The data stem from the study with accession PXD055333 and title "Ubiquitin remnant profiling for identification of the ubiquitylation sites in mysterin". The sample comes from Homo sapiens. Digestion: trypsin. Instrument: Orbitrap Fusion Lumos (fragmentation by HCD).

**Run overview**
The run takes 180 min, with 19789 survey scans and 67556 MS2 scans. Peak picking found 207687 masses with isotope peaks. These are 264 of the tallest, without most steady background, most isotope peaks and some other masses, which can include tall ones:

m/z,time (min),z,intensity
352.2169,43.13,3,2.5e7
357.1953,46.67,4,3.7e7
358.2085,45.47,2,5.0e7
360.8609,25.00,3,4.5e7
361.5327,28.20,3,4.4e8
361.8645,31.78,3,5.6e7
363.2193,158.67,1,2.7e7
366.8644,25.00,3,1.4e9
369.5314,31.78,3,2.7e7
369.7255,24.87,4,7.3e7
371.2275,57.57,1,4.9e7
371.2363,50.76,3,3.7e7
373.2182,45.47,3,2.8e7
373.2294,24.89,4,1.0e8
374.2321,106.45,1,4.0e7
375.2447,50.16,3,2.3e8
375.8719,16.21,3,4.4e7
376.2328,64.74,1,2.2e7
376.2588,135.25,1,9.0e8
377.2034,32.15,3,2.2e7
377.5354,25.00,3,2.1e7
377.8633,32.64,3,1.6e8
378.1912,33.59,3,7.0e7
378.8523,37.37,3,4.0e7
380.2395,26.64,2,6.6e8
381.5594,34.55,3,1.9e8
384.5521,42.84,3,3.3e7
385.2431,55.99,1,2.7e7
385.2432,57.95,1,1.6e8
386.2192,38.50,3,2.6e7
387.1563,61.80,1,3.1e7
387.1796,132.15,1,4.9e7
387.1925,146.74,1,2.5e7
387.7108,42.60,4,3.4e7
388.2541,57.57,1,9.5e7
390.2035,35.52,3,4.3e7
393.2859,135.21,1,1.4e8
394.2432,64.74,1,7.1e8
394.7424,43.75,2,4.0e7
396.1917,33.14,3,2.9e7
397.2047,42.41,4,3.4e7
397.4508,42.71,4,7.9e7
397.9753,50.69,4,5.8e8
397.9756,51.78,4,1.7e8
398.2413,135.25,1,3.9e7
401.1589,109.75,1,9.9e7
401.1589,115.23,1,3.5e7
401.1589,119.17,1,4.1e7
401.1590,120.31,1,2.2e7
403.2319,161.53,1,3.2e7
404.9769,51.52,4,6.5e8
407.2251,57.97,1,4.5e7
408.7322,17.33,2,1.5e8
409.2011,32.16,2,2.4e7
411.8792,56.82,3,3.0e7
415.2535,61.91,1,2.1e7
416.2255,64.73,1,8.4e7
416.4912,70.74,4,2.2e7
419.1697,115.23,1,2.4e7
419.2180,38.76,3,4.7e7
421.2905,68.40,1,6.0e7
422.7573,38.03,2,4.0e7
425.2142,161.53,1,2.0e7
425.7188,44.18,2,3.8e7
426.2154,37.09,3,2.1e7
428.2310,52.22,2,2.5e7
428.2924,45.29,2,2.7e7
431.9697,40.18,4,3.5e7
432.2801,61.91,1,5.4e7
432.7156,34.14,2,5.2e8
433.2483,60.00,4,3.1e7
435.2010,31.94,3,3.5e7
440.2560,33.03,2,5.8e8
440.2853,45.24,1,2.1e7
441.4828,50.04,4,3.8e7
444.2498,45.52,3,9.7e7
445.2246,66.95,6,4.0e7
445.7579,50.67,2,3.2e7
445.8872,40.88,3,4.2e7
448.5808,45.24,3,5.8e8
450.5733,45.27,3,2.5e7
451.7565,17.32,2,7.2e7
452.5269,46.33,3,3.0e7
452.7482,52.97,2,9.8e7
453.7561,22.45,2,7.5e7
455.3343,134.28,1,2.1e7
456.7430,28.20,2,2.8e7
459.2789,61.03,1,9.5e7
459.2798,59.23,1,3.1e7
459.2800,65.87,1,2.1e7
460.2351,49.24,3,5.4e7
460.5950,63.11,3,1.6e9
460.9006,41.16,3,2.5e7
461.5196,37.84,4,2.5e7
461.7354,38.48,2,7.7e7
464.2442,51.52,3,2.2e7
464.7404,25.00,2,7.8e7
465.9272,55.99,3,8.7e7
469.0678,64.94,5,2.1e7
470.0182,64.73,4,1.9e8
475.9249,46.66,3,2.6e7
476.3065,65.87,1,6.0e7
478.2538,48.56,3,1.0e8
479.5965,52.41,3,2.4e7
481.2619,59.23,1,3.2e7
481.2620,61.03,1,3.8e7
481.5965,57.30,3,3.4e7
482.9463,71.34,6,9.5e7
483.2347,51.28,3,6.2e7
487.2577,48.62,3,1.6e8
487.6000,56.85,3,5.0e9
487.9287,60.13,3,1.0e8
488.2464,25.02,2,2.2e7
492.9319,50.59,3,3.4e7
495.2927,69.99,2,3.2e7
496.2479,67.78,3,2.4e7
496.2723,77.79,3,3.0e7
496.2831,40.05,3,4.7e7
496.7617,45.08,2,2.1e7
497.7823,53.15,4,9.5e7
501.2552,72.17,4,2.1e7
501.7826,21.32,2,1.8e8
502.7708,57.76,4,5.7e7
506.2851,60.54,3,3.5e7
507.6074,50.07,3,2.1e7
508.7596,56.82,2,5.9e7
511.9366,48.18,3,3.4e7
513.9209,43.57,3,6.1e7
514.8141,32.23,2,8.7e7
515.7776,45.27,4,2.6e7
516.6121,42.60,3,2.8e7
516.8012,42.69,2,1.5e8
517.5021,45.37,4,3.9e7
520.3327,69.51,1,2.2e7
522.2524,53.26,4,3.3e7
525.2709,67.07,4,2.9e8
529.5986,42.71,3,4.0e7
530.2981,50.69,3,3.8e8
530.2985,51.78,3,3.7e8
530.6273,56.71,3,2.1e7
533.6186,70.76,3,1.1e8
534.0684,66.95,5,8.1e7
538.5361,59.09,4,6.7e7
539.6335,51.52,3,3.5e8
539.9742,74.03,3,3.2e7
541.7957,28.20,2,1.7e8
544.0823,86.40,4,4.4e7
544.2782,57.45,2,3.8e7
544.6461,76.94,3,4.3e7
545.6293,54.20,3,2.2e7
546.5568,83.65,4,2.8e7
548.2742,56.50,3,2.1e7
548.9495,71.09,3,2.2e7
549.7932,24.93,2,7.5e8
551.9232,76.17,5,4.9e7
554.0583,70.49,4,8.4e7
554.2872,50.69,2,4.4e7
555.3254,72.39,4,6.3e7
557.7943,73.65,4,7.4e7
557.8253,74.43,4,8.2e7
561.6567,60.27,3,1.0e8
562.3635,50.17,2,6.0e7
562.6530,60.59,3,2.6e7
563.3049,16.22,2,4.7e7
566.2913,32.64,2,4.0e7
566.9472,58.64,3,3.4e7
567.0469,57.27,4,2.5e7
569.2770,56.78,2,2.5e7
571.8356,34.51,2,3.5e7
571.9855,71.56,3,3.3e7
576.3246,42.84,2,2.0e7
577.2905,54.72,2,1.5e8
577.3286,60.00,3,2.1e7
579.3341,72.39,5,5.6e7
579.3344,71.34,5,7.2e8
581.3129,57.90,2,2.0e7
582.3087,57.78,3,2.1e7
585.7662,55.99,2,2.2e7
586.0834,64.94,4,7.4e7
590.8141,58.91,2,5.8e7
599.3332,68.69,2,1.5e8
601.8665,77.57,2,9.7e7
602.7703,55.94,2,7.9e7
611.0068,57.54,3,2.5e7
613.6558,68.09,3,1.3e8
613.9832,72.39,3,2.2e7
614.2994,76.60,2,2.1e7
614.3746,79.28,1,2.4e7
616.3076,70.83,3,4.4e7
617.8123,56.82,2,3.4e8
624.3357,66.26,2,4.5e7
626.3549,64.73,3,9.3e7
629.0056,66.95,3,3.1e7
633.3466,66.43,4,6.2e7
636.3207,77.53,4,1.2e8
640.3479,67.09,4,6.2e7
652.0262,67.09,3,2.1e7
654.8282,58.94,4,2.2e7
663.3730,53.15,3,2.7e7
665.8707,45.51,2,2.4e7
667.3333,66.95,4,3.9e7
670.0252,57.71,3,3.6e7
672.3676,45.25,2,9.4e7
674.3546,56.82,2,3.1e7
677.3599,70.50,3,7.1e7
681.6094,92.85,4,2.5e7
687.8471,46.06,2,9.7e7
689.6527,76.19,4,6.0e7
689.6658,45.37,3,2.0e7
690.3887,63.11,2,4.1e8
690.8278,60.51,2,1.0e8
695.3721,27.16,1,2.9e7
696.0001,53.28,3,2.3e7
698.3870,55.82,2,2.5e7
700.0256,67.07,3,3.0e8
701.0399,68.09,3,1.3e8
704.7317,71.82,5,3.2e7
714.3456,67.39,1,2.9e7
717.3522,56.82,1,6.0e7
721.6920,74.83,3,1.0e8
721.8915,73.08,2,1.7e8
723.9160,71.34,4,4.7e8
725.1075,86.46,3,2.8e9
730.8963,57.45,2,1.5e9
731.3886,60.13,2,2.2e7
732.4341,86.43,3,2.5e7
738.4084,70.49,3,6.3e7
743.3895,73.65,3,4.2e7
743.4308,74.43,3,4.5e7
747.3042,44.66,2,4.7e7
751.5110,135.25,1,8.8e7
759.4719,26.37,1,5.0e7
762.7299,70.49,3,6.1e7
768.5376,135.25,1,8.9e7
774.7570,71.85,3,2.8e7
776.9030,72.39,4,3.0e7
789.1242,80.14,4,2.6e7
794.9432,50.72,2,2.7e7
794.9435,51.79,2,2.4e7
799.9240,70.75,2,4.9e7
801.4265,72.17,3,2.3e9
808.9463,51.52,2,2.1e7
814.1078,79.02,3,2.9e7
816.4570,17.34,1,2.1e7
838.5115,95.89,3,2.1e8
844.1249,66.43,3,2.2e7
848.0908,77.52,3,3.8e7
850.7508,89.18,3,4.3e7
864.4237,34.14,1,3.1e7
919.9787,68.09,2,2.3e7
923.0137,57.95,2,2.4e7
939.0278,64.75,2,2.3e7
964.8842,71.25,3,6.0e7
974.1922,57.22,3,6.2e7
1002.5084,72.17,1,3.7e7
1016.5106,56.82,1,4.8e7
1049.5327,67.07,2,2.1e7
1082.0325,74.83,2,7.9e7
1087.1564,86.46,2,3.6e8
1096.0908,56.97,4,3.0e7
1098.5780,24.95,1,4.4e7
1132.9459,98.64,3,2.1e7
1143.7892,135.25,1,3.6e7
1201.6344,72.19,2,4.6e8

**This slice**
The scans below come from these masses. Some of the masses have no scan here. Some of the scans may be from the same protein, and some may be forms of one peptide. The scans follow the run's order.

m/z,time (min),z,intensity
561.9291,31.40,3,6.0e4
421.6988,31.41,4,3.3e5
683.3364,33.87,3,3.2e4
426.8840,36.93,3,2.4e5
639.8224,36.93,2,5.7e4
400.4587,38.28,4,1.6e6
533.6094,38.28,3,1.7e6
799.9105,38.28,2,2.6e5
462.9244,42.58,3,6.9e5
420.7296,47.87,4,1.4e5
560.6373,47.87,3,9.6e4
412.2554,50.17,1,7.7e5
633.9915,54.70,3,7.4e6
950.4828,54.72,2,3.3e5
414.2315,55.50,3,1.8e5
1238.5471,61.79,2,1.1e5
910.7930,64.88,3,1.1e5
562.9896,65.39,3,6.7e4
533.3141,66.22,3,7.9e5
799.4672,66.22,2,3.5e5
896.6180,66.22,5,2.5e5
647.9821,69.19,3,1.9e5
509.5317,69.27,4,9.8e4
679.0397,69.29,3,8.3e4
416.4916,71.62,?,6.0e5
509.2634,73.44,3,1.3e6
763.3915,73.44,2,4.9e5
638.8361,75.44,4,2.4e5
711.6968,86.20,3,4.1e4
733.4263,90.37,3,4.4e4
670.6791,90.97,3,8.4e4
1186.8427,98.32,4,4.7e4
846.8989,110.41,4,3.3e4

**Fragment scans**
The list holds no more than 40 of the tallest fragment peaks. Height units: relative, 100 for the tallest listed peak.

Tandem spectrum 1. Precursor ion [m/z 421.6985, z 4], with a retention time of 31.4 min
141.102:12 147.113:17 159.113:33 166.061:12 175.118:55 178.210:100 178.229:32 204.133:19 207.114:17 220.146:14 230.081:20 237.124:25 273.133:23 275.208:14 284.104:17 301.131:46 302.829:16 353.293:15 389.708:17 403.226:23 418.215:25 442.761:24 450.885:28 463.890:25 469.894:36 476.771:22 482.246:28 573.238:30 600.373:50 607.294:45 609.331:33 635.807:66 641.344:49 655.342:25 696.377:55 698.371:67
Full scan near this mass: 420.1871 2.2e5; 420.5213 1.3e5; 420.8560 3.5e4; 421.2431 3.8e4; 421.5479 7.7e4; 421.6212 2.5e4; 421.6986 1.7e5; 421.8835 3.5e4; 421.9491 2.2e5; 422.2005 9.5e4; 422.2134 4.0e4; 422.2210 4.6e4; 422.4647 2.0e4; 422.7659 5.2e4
Fragment assignments:
y1+ +R	175.118
y4+ +SK[GG]H	641.344
y5+ +G	698.371
y6++ +H	418.215
y7+++ +A	302.829
y8++ +G	482.246
y11++ +SGY	635.807
y12+++ +H	469.894
Ranked matches:
* [Acetyl]-AYHSGYGAHGSK[GG]HR - 99%

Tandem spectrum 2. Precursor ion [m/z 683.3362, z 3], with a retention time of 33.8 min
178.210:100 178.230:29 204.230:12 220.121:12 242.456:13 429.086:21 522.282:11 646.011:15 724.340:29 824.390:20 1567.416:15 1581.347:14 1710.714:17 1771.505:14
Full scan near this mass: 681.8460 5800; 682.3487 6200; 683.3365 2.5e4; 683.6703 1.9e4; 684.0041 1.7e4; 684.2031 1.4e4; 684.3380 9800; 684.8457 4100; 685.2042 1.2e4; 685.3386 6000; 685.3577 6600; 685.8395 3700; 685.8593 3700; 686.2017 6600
Fragment assignments:
y13++	724.340
y15++ +TV	824.390
Ranked matches:
* TGK[GG]TVSPQSNSSRPTC[Carbamidomethyl]AR - 60%

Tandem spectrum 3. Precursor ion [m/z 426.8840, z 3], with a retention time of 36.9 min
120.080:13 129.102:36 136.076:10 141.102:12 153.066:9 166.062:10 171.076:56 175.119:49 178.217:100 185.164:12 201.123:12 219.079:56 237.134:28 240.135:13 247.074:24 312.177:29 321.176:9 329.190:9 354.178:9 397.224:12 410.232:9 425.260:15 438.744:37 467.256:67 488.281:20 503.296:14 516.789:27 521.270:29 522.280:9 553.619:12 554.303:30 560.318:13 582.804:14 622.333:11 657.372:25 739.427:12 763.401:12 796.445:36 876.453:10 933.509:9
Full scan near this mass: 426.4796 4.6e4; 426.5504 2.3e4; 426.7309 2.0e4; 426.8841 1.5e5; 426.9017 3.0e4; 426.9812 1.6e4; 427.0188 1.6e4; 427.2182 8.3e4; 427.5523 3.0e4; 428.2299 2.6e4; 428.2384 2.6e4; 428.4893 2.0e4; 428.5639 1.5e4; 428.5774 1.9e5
Fragment assignments:
y1+ +R	175.119
y2+ +H	312.177
y3+ +L	425.260
y4+ +E	554.303
y5+ +K[GG]	796.445
y6+ +H	933.509
y6++	467.256
y7++ +V	516.789
b2+ +DM	247.074
a2+	219.079
internal HK[GG]EL	622.333
Ranked matches:
* DMVHK[GG]ELHR - 99%

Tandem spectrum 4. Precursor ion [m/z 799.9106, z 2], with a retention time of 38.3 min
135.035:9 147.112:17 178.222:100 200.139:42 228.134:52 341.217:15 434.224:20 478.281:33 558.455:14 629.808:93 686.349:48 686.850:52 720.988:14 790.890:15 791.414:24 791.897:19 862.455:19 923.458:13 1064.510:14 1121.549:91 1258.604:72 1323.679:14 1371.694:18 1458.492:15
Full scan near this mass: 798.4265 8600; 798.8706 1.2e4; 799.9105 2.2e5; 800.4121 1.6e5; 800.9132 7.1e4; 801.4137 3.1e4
Fragment assignments:
y1+ +K	147.112
y4+ +SAE	434.224
y7+ +SVK[GG]	862.455
y9+ +SD	1064.510
y10+ +G	1121.549
y11+ +H	1258.604
y11++	629.808
y12+ +I	1371.694
y12++	686.349
b2+ +NI	228.134
b3+ +I	341.217
b4+ +H	478.281
b9+	923.458
b12+ +K[GG]SA	1323.679
a2+	200.139
prec-H2O++	790.890
y12++ iso1	686.850
Ranked matches:
* NIIHGSDSVK[GG]SAEK - 99%

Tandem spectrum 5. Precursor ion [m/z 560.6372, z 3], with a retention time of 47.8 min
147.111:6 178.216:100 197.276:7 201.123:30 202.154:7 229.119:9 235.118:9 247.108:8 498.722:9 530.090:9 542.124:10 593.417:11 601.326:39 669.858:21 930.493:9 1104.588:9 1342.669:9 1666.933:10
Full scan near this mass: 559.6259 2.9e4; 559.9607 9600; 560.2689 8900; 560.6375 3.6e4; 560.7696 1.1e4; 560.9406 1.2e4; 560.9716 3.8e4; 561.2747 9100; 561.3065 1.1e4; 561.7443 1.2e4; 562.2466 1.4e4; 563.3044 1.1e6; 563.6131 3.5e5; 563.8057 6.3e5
Fragment assignments:
y1+ +K	147.111
y8+	1104.588
y9++ +P	601.326
y10++ +H	669.858
b2+ +DL	229.119
a2+	201.123
Ranked matches:
* DLLHPSLEEEK[GG]KK - 50%
* DLLHPSLEEEKK[GG]K - 40%

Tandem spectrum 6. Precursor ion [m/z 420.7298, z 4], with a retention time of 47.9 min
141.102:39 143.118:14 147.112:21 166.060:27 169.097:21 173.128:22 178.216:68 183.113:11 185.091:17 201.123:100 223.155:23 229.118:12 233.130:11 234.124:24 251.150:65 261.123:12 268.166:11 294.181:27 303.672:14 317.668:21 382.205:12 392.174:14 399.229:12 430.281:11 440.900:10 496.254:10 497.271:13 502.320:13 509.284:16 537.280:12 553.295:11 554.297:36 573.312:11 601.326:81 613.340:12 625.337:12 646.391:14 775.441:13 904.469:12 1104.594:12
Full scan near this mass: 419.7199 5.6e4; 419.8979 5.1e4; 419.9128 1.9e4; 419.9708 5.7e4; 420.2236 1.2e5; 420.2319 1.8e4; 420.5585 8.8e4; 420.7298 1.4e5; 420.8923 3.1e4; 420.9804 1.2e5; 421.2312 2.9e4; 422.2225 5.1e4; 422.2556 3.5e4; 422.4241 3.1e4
Fragment assignments:
y1+ +K	147.112
y4+ +EK[GG]K	646.391
y5+ +E	775.441
y6+ +E	904.469
y7++ +L	509.284
y8+ +S	1104.594
y9++ +P	601.326
b2+ +DL	229.118
a2+	201.123
Ranked matches:
* DLLHPSLEEEK[GG]KK - 60%
* DLLHPSLEEEKK[GG]K - 35%

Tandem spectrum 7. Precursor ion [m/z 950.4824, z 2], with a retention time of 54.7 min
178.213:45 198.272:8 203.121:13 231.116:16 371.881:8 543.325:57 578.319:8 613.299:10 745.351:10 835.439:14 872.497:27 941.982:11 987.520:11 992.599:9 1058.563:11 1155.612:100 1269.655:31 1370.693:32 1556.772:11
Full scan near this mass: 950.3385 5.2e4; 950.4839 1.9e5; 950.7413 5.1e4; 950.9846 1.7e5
Fragment assignments:
y5+	543.325
y7+ +SK[GG]	872.497
y8+ +D	987.520
y9+ +A	1058.563
y10+ +P	1155.612
y10++	578.319
y11+ +N	1269.655
y12+ +T	1370.693
y14+ +GE	1556.772
y15++ +L	835.439
b2+ +VM	231.116
b7+	745.351
b6-H2O+	613.299
a2+	203.121
prec-NH3++	941.982
Ranked matches:
* VMLGETNPADSK[GG]PGTIR - 99%

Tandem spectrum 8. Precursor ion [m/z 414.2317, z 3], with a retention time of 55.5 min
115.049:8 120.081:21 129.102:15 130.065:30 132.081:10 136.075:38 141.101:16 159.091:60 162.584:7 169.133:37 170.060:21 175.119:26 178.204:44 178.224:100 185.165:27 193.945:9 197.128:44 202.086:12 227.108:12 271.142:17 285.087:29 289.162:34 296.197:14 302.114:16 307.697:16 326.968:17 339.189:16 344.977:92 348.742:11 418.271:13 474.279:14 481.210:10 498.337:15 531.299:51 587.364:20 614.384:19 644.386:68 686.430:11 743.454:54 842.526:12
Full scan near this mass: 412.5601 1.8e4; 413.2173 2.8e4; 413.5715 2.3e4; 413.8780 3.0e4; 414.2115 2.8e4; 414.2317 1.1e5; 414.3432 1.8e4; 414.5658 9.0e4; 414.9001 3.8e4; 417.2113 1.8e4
Fragment assignments:
y1+ +R	175.119
y2+ +N	289.162
y3+ +K[GG]	531.299
y4+ +L	644.386
y5+ +V	743.454
y6+ +V	842.526
b2+ +WD	302.114
internal PVV	296.197
immonium W	159.091
Ranked matches:
* WDPVVLK[GG]NR - 99%

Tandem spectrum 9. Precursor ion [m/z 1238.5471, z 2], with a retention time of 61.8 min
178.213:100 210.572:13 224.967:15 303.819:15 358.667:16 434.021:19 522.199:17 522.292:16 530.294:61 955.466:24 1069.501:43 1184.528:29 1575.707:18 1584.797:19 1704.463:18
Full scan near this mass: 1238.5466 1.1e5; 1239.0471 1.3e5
Fragment assignments:
y6+	530.294
y10+	955.466
y12+ +GG	1069.501
y13+ +D	1184.528
b4+	522.199
Ranked matches:
* [Acetyl]-AMNYNAK[GG]DEVDGGPPC[Carbamidomethyl]APGGTAK - 60%

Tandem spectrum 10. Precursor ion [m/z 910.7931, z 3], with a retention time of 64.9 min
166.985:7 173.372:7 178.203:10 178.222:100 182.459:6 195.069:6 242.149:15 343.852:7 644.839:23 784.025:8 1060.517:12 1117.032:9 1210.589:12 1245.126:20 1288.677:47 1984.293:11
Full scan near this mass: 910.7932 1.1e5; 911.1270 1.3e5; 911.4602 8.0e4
Fragment assignments:
y12+	1288.677
y12++	644.839
y23++	1245.126
b2+ +IQ	242.149
Ranked matches:
* IQAGEIGEMK[GG]DGVPEGAQLQGPVHR - 60%

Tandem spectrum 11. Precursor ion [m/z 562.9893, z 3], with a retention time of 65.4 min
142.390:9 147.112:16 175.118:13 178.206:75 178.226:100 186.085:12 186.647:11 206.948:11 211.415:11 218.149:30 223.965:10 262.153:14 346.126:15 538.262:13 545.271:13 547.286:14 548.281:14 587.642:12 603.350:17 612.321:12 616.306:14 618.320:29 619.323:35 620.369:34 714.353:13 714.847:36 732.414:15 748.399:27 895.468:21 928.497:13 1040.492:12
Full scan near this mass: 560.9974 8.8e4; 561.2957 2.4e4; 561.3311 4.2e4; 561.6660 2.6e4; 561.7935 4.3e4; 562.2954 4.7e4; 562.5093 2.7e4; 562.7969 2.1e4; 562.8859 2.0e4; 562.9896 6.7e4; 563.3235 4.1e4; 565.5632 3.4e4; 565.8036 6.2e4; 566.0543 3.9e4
Fragment assignments:
y1+ +K	147.112
y5+	603.350
y10++	620.369
b2+ +AN	186.085
b5+ +YVP	545.271
b6+ +A	616.306
Ranked matches:
* ANYVPALK[GG]LNQTLK - 85%

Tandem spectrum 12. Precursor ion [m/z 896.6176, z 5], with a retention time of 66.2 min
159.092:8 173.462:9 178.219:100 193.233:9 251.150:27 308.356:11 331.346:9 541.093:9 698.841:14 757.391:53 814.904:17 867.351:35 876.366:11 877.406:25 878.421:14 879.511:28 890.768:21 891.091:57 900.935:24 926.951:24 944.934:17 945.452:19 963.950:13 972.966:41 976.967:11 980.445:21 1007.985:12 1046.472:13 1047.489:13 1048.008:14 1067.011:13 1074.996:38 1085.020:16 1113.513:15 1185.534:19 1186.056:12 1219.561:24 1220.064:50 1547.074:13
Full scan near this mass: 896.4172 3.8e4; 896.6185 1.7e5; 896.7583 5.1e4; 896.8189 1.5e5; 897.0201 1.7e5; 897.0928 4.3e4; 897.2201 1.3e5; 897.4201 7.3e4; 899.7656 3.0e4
Fragment assignments: nothing assigned
Ranked matches: not identified

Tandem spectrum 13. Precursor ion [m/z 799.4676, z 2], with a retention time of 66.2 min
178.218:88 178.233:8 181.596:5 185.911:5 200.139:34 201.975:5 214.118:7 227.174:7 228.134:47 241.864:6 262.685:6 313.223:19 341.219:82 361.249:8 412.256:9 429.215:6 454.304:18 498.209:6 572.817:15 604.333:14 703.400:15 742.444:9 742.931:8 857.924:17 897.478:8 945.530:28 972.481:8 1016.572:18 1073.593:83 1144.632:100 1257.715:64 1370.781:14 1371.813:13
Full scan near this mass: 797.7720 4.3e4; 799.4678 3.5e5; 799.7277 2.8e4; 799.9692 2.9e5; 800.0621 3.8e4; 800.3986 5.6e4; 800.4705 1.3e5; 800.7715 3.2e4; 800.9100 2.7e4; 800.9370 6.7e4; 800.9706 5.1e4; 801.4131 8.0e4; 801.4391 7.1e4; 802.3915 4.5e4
Fragment assignments:
y3+ +LTK	361.249
y5+ +NE	604.333
y6+ +V	703.400
y7+ +K[GG]	945.530
y8+ +A	1016.572
y9+ +G	1073.593
y10+ +A	1144.632
y10++	572.817
y11+ +L	1257.715
y12+ +L	1370.781
y13++ +L	742.444
b2+ +NL	228.134
b3+ +L	341.219
b4+ +L	454.304
a2+	200.139
a3+	313.223
internal VN	214.118
internal LL	227.174
Ranked matches:
* NLLLAGAK[GG]VNELTK - 99%

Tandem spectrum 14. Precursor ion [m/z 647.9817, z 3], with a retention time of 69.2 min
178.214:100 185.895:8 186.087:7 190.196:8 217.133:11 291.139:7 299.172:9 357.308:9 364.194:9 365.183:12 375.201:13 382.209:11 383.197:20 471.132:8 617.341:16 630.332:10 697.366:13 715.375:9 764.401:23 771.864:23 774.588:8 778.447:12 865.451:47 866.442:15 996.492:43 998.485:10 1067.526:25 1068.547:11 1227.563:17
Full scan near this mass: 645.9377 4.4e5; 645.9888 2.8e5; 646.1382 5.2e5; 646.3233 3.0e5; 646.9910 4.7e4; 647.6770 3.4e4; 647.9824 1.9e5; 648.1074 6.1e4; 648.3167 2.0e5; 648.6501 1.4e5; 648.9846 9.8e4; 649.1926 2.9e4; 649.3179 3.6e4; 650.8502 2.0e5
Fragment assignments:
y3+ +NNK	375.201
y4+ +K[GG]	617.341
y5+ +F	764.401
y6+ +T	865.451
y7+ +M	996.492
y8+ +A	1067.526
y9+ +C[Carbamidomethyl]	1227.563
y12++ +PFA	771.864
b2+ +QG	186.087
b3+ +L	299.172
b7+	715.375
b4-H2O+	382.209
b4-NH3+	383.197
b7-H2O+	697.366
Ranked matches:
* QGLTPFAC[Carbamidomethyl]AMTFK[GG]NNK - 99%

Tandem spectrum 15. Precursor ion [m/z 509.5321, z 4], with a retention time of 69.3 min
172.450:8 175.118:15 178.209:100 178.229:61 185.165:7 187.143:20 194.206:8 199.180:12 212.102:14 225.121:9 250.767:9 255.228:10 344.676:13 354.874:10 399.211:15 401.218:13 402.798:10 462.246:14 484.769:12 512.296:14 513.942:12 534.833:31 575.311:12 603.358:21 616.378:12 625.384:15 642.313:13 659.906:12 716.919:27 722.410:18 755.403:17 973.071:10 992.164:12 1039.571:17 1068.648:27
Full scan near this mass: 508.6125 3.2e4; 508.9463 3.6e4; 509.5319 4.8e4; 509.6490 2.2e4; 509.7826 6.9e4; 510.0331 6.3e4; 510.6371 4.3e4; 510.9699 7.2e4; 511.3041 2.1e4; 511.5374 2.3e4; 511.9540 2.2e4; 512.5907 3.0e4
Fragment assignments:
y1+ +R	175.118
y3+ +SH	399.211
y4+ +L	512.296
y5+ +I	625.384
y8++ +TNQ	484.769
y9+ +A	1039.571
b5+	642.313
b6+ +L	755.403
y10-H2O++	575.311
Ranked matches:
* AK[GG]AQELIQATNQILSHR - 99%

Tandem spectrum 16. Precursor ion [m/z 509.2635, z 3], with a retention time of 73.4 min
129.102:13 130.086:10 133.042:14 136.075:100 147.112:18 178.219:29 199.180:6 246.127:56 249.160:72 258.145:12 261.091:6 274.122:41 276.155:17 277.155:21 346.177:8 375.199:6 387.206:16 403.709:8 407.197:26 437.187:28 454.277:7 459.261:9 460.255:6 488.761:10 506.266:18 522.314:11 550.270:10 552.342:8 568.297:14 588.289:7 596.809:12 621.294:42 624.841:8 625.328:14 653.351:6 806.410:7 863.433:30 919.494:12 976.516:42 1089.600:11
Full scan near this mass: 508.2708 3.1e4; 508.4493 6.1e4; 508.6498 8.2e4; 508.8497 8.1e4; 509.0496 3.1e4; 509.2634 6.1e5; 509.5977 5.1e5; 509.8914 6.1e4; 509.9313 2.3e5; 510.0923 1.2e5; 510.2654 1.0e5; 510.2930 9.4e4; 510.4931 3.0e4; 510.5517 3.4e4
Fragment assignments:
y1+ +K	147.112
y2+ +E	276.155
y3+ +M	407.197
y4+ +V	506.266
y5+ +D	621.294
y6+ +K[GG]	863.433
y7+ +L	976.516
y7++	488.761
y8+ +I	1089.600
b2+ +YL	277.155
b3+ +C[Carbamidomethyl]	437.187
b4+ +I	550.270
y1-H2O+	129.102
y1-NH3+	130.086
y2-H2O+	258.145
a2+	249.160
internal LC[Carbamidomethyl]-CO	246.127
internal ME	261.091
internal LC[Carbamidomethyl]	274.122
internal LC[Carbamidomethyl]I	387.206
immonium C(cam)	133.042
immonium Y	136.075
Ranked matches:
* YLC[Carbamidomethyl]ILK[GG]DVMEK - 99%

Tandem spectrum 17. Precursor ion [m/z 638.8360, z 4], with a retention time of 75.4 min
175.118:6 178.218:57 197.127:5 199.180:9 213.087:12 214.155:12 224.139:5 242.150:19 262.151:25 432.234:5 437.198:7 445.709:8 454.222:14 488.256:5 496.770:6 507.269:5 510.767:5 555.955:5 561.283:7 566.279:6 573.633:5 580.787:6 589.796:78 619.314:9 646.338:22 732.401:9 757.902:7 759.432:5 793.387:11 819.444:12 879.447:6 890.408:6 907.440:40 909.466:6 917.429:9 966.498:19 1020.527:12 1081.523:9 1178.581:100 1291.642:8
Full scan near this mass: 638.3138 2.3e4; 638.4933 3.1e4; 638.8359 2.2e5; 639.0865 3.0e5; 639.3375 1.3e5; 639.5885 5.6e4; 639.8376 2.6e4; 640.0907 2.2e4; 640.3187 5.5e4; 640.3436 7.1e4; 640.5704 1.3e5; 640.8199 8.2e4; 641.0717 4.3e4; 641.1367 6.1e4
Fragment assignments:
y1+ +R	175.118
y2+ +S	262.151
y4+ +K[GG]D	619.314
y5+ +L	732.401
y6+ +S	819.444
y7+ +F	966.498
y8+ +D	1081.523
y9+ +P	1178.581
y9++	589.796
y10+ +I	1291.642
y10++	646.338
b5+	507.269
b8+ +ATN	793.387
b9+ +N	907.440
b9++	454.222
b10+ +L	1020.527
b10++	510.767
y9-H2O++	580.787
y12-H2O++	757.902
b6-NH3+	561.283
b9-NH3+	890.408
b9-NH3++	445.709
b11-NH3++	566.279
a9+	879.447
internal PD	213.087
internal LQ-CO	214.155
internal LQ	242.150
Ranked matches:
* ANALHATNNLQIIPDFSLK[GG]DSR - 99%

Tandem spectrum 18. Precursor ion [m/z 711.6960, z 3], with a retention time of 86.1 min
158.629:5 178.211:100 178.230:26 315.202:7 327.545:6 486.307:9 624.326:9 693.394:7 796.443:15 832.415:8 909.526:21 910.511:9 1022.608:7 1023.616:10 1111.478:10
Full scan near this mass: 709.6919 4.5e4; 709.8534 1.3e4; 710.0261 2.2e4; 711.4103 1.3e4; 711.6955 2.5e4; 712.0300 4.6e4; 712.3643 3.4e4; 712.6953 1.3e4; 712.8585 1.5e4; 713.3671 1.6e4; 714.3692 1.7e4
Fragment assignments:
y5+	796.443
y6+ +L	909.526
y7+ +L	1022.608
b10+	1111.478
Ranked matches:
* KEDFSSMSAQLLYK[GG]MIK - 60%

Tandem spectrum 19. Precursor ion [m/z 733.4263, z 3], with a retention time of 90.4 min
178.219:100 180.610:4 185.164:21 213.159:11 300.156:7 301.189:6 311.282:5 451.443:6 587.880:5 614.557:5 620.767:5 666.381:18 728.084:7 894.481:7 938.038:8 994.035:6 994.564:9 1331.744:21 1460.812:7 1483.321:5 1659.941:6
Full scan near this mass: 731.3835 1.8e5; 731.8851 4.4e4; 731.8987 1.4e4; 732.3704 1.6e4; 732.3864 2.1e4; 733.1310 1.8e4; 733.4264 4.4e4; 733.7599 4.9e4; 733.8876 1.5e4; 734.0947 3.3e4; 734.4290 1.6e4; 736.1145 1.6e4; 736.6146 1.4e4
Fragment assignments:
y12+	1331.744
y12++	666.381
y13+ +E	1460.812
b2+ +LV	213.159
a2+	185.164
internal LAD	300.156
Ranked matches:
* LVLADLLEPVK[GG]TSSSLATVK - 45%
* LVLADLLEPVKTSSSLATVK[GG] - 15%

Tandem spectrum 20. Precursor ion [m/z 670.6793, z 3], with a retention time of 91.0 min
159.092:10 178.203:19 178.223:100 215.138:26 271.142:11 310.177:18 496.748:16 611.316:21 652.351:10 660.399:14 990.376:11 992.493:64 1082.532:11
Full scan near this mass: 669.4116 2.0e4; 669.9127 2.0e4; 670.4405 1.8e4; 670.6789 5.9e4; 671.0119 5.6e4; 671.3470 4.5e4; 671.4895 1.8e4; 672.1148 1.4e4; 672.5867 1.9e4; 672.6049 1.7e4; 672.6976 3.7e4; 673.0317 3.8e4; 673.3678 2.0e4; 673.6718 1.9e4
Fragment assignments:
y2+ +YK	310.177
y8+	992.493
y8++	496.748
b5-H2O+	611.316
a2+	215.138
immonium W	159.092
Ranked matches:
* EISLWFK[GG]PEELVDYK - 60%

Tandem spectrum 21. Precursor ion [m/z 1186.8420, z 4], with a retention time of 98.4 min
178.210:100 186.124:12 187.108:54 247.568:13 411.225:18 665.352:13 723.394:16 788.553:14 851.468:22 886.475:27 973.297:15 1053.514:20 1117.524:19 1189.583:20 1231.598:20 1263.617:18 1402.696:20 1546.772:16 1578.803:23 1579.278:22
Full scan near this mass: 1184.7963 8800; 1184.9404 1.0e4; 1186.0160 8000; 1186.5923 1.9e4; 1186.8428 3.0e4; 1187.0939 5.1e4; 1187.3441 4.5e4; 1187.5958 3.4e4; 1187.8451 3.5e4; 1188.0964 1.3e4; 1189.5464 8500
Fragment assignments:
y6+	851.468
b2+ +VS	187.108
b14+	1546.772
Ranked matches:
* VSFFQPDDEVVGILPLDSEDPGLC[Carbamidomethyl]EVVRVHEHYLVHK[GG]PEK via the M+2 peak - 30%
* VSFFQ[Deamidated]PDDEVVGILPLDSEDPGLC[Carbamidomethyl]EVVRVHEHYLVHK[GG]PEK via the M+1 peak - 25%

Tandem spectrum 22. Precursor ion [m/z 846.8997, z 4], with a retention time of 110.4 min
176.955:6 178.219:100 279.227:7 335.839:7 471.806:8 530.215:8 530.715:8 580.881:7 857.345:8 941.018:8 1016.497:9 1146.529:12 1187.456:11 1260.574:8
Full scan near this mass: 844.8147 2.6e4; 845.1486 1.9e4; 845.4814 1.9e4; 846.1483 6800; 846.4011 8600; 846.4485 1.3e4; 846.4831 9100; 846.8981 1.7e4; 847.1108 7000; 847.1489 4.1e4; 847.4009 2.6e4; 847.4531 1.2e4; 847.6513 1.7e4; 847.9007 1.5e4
Fragment assignments:
y9+	1146.529
y10+ +N	1260.574
b8+	857.345
b10++ +MA	530.215
b10++ iso1	530.715
Ranked matches:
* HSADVMSEMAQIAEALLQAGANPNMQDSK[GG]GR - 60%

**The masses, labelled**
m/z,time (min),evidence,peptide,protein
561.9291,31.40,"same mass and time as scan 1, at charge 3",[Acetyl]-AYHSGYGAHGSK[GG]HR,YIF1A
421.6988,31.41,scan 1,[Acetyl]-AYHSGYGAHGSK[GG]HR,YIF1A
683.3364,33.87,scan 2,TGK[GG]TVSPQSNSSRPTC[Carbamidomethyl]AR (uncertain),"SCAF1, if the peptide is right"
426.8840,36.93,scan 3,DMVHK[GG]ELHR,YIF1A
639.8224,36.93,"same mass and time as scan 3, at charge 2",DMVHK[GG]ELHR,YIF1A
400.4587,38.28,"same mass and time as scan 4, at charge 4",NIIHGSDSVK[GG]SAEK,NME2 (or a close relative)
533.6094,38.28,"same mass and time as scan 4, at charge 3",NIIHGSDSVK[GG]SAEK,NME2 (or a close relative)
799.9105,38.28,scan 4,NIIHGSDSVK[GG]SAEK,NME2 (or a close relative)
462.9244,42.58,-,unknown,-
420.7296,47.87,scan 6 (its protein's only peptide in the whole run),DLLHPSLEEEK[GG]KK (site uncertain),RPS27L (rests on one peptide)
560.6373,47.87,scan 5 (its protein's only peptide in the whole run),DLLHPSLEEEK[GG]KK (site uncertain),RPS27L (rests on one peptide)
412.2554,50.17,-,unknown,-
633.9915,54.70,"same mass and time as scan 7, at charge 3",VMLGETNPADSK[GG]PGTIR,NME2 (or a close relative)
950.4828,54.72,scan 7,VMLGETNPADSK[GG]PGTIR,NME2 (or a close relative)
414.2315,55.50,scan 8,WDPVVLK[GG]NR,UTP14A
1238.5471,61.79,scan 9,[Acetyl]-AMNYNAK[GG]DEVDGGPPC[Carbamidomethyl]APGGTAK (uncertain),"TMEM30A, if the peptide is right"
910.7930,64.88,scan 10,IQAGEIGEMK[GG]DGVPEGAQLQGPVHR (uncertain),"YBX3, if the peptide is right"
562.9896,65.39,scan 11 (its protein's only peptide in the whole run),ANYVPALK[GG]LNQTLK,AHCTF1 (rests on one peptide)
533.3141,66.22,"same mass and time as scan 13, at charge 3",NLLLAGAK[GG]VNELTK,ANKFY1
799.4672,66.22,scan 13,NLLLAGAK[GG]VNELTK,ANKFY1
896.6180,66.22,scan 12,unknown,-
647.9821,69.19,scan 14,QGLTPFAC[Carbamidomethyl]AMTFK[GG]NNK,ANKFY1
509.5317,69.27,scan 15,AK[GG]AQELIQATNQILSHR,SCAF1
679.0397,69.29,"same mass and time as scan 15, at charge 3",AK[GG]AQELIQATNQILSHR,SCAF1
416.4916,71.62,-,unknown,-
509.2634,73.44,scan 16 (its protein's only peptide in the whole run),YLC[Carbamidomethyl]ILK[GG]DVMEK,CRYZL1 (rests on one peptide)
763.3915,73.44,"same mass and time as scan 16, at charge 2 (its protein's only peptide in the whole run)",YLC[Carbamidomethyl]ILK[GG]DVMEK,CRYZL1 (rests on one peptide)
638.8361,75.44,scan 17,ANALHATNNLQIIPDFSLK[GG]DSR,ANKFY1
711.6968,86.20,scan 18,KEDFSSMSAQLLYK[GG]MIK (uncertain),"ANKFY1, if the peptide is right"
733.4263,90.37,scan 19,LVLADLLEPVK[GG]TSSSLATVK (only a guess),"UTP14A, if the peptide is right"
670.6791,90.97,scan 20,EISLWFK[GG]PEELVDYK (uncertain),"NME2 (or a close relative), if the peptide is right"
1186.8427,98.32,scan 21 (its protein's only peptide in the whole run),VSFFQPDDEVVGILPLDSEDPGLC[Carbamidomethyl]EVVRVHEHYLVHK[GG]PEK via the M+2 peak (only a guess),"CRYZL1, if the peptide is right (rests on one peptide)"
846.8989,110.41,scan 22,HSADVMSEMAQIAEALLQAGANPNMQDSK[GG]GR (uncertain),"ANKFY1, if the peptide is right"

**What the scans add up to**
- Scans 1 and 3: 2 peptides of Protein YIF1A (YIF1A, O95070). These scans cover residues 2-15 and 76-84 of its 293 residues.
- Scans 4 and 7: 2 peptides of Isoform 3 of Nucleoside diphosphate kinase B (NME2, P22392-2). These scans cover residues 89-105 and 230-243 of its 267 residues. Each could also come from a close relative. Scan 20 may belong here too.
- Scans 13, 14 and 17: 3 peptides of Rabankyrin-5 (ANKFY1, Q9P2R3). These scans cover residues 567-588, 836-851 and 924-937 of its 1169 residues. Scans 18 and 22 may belong here too.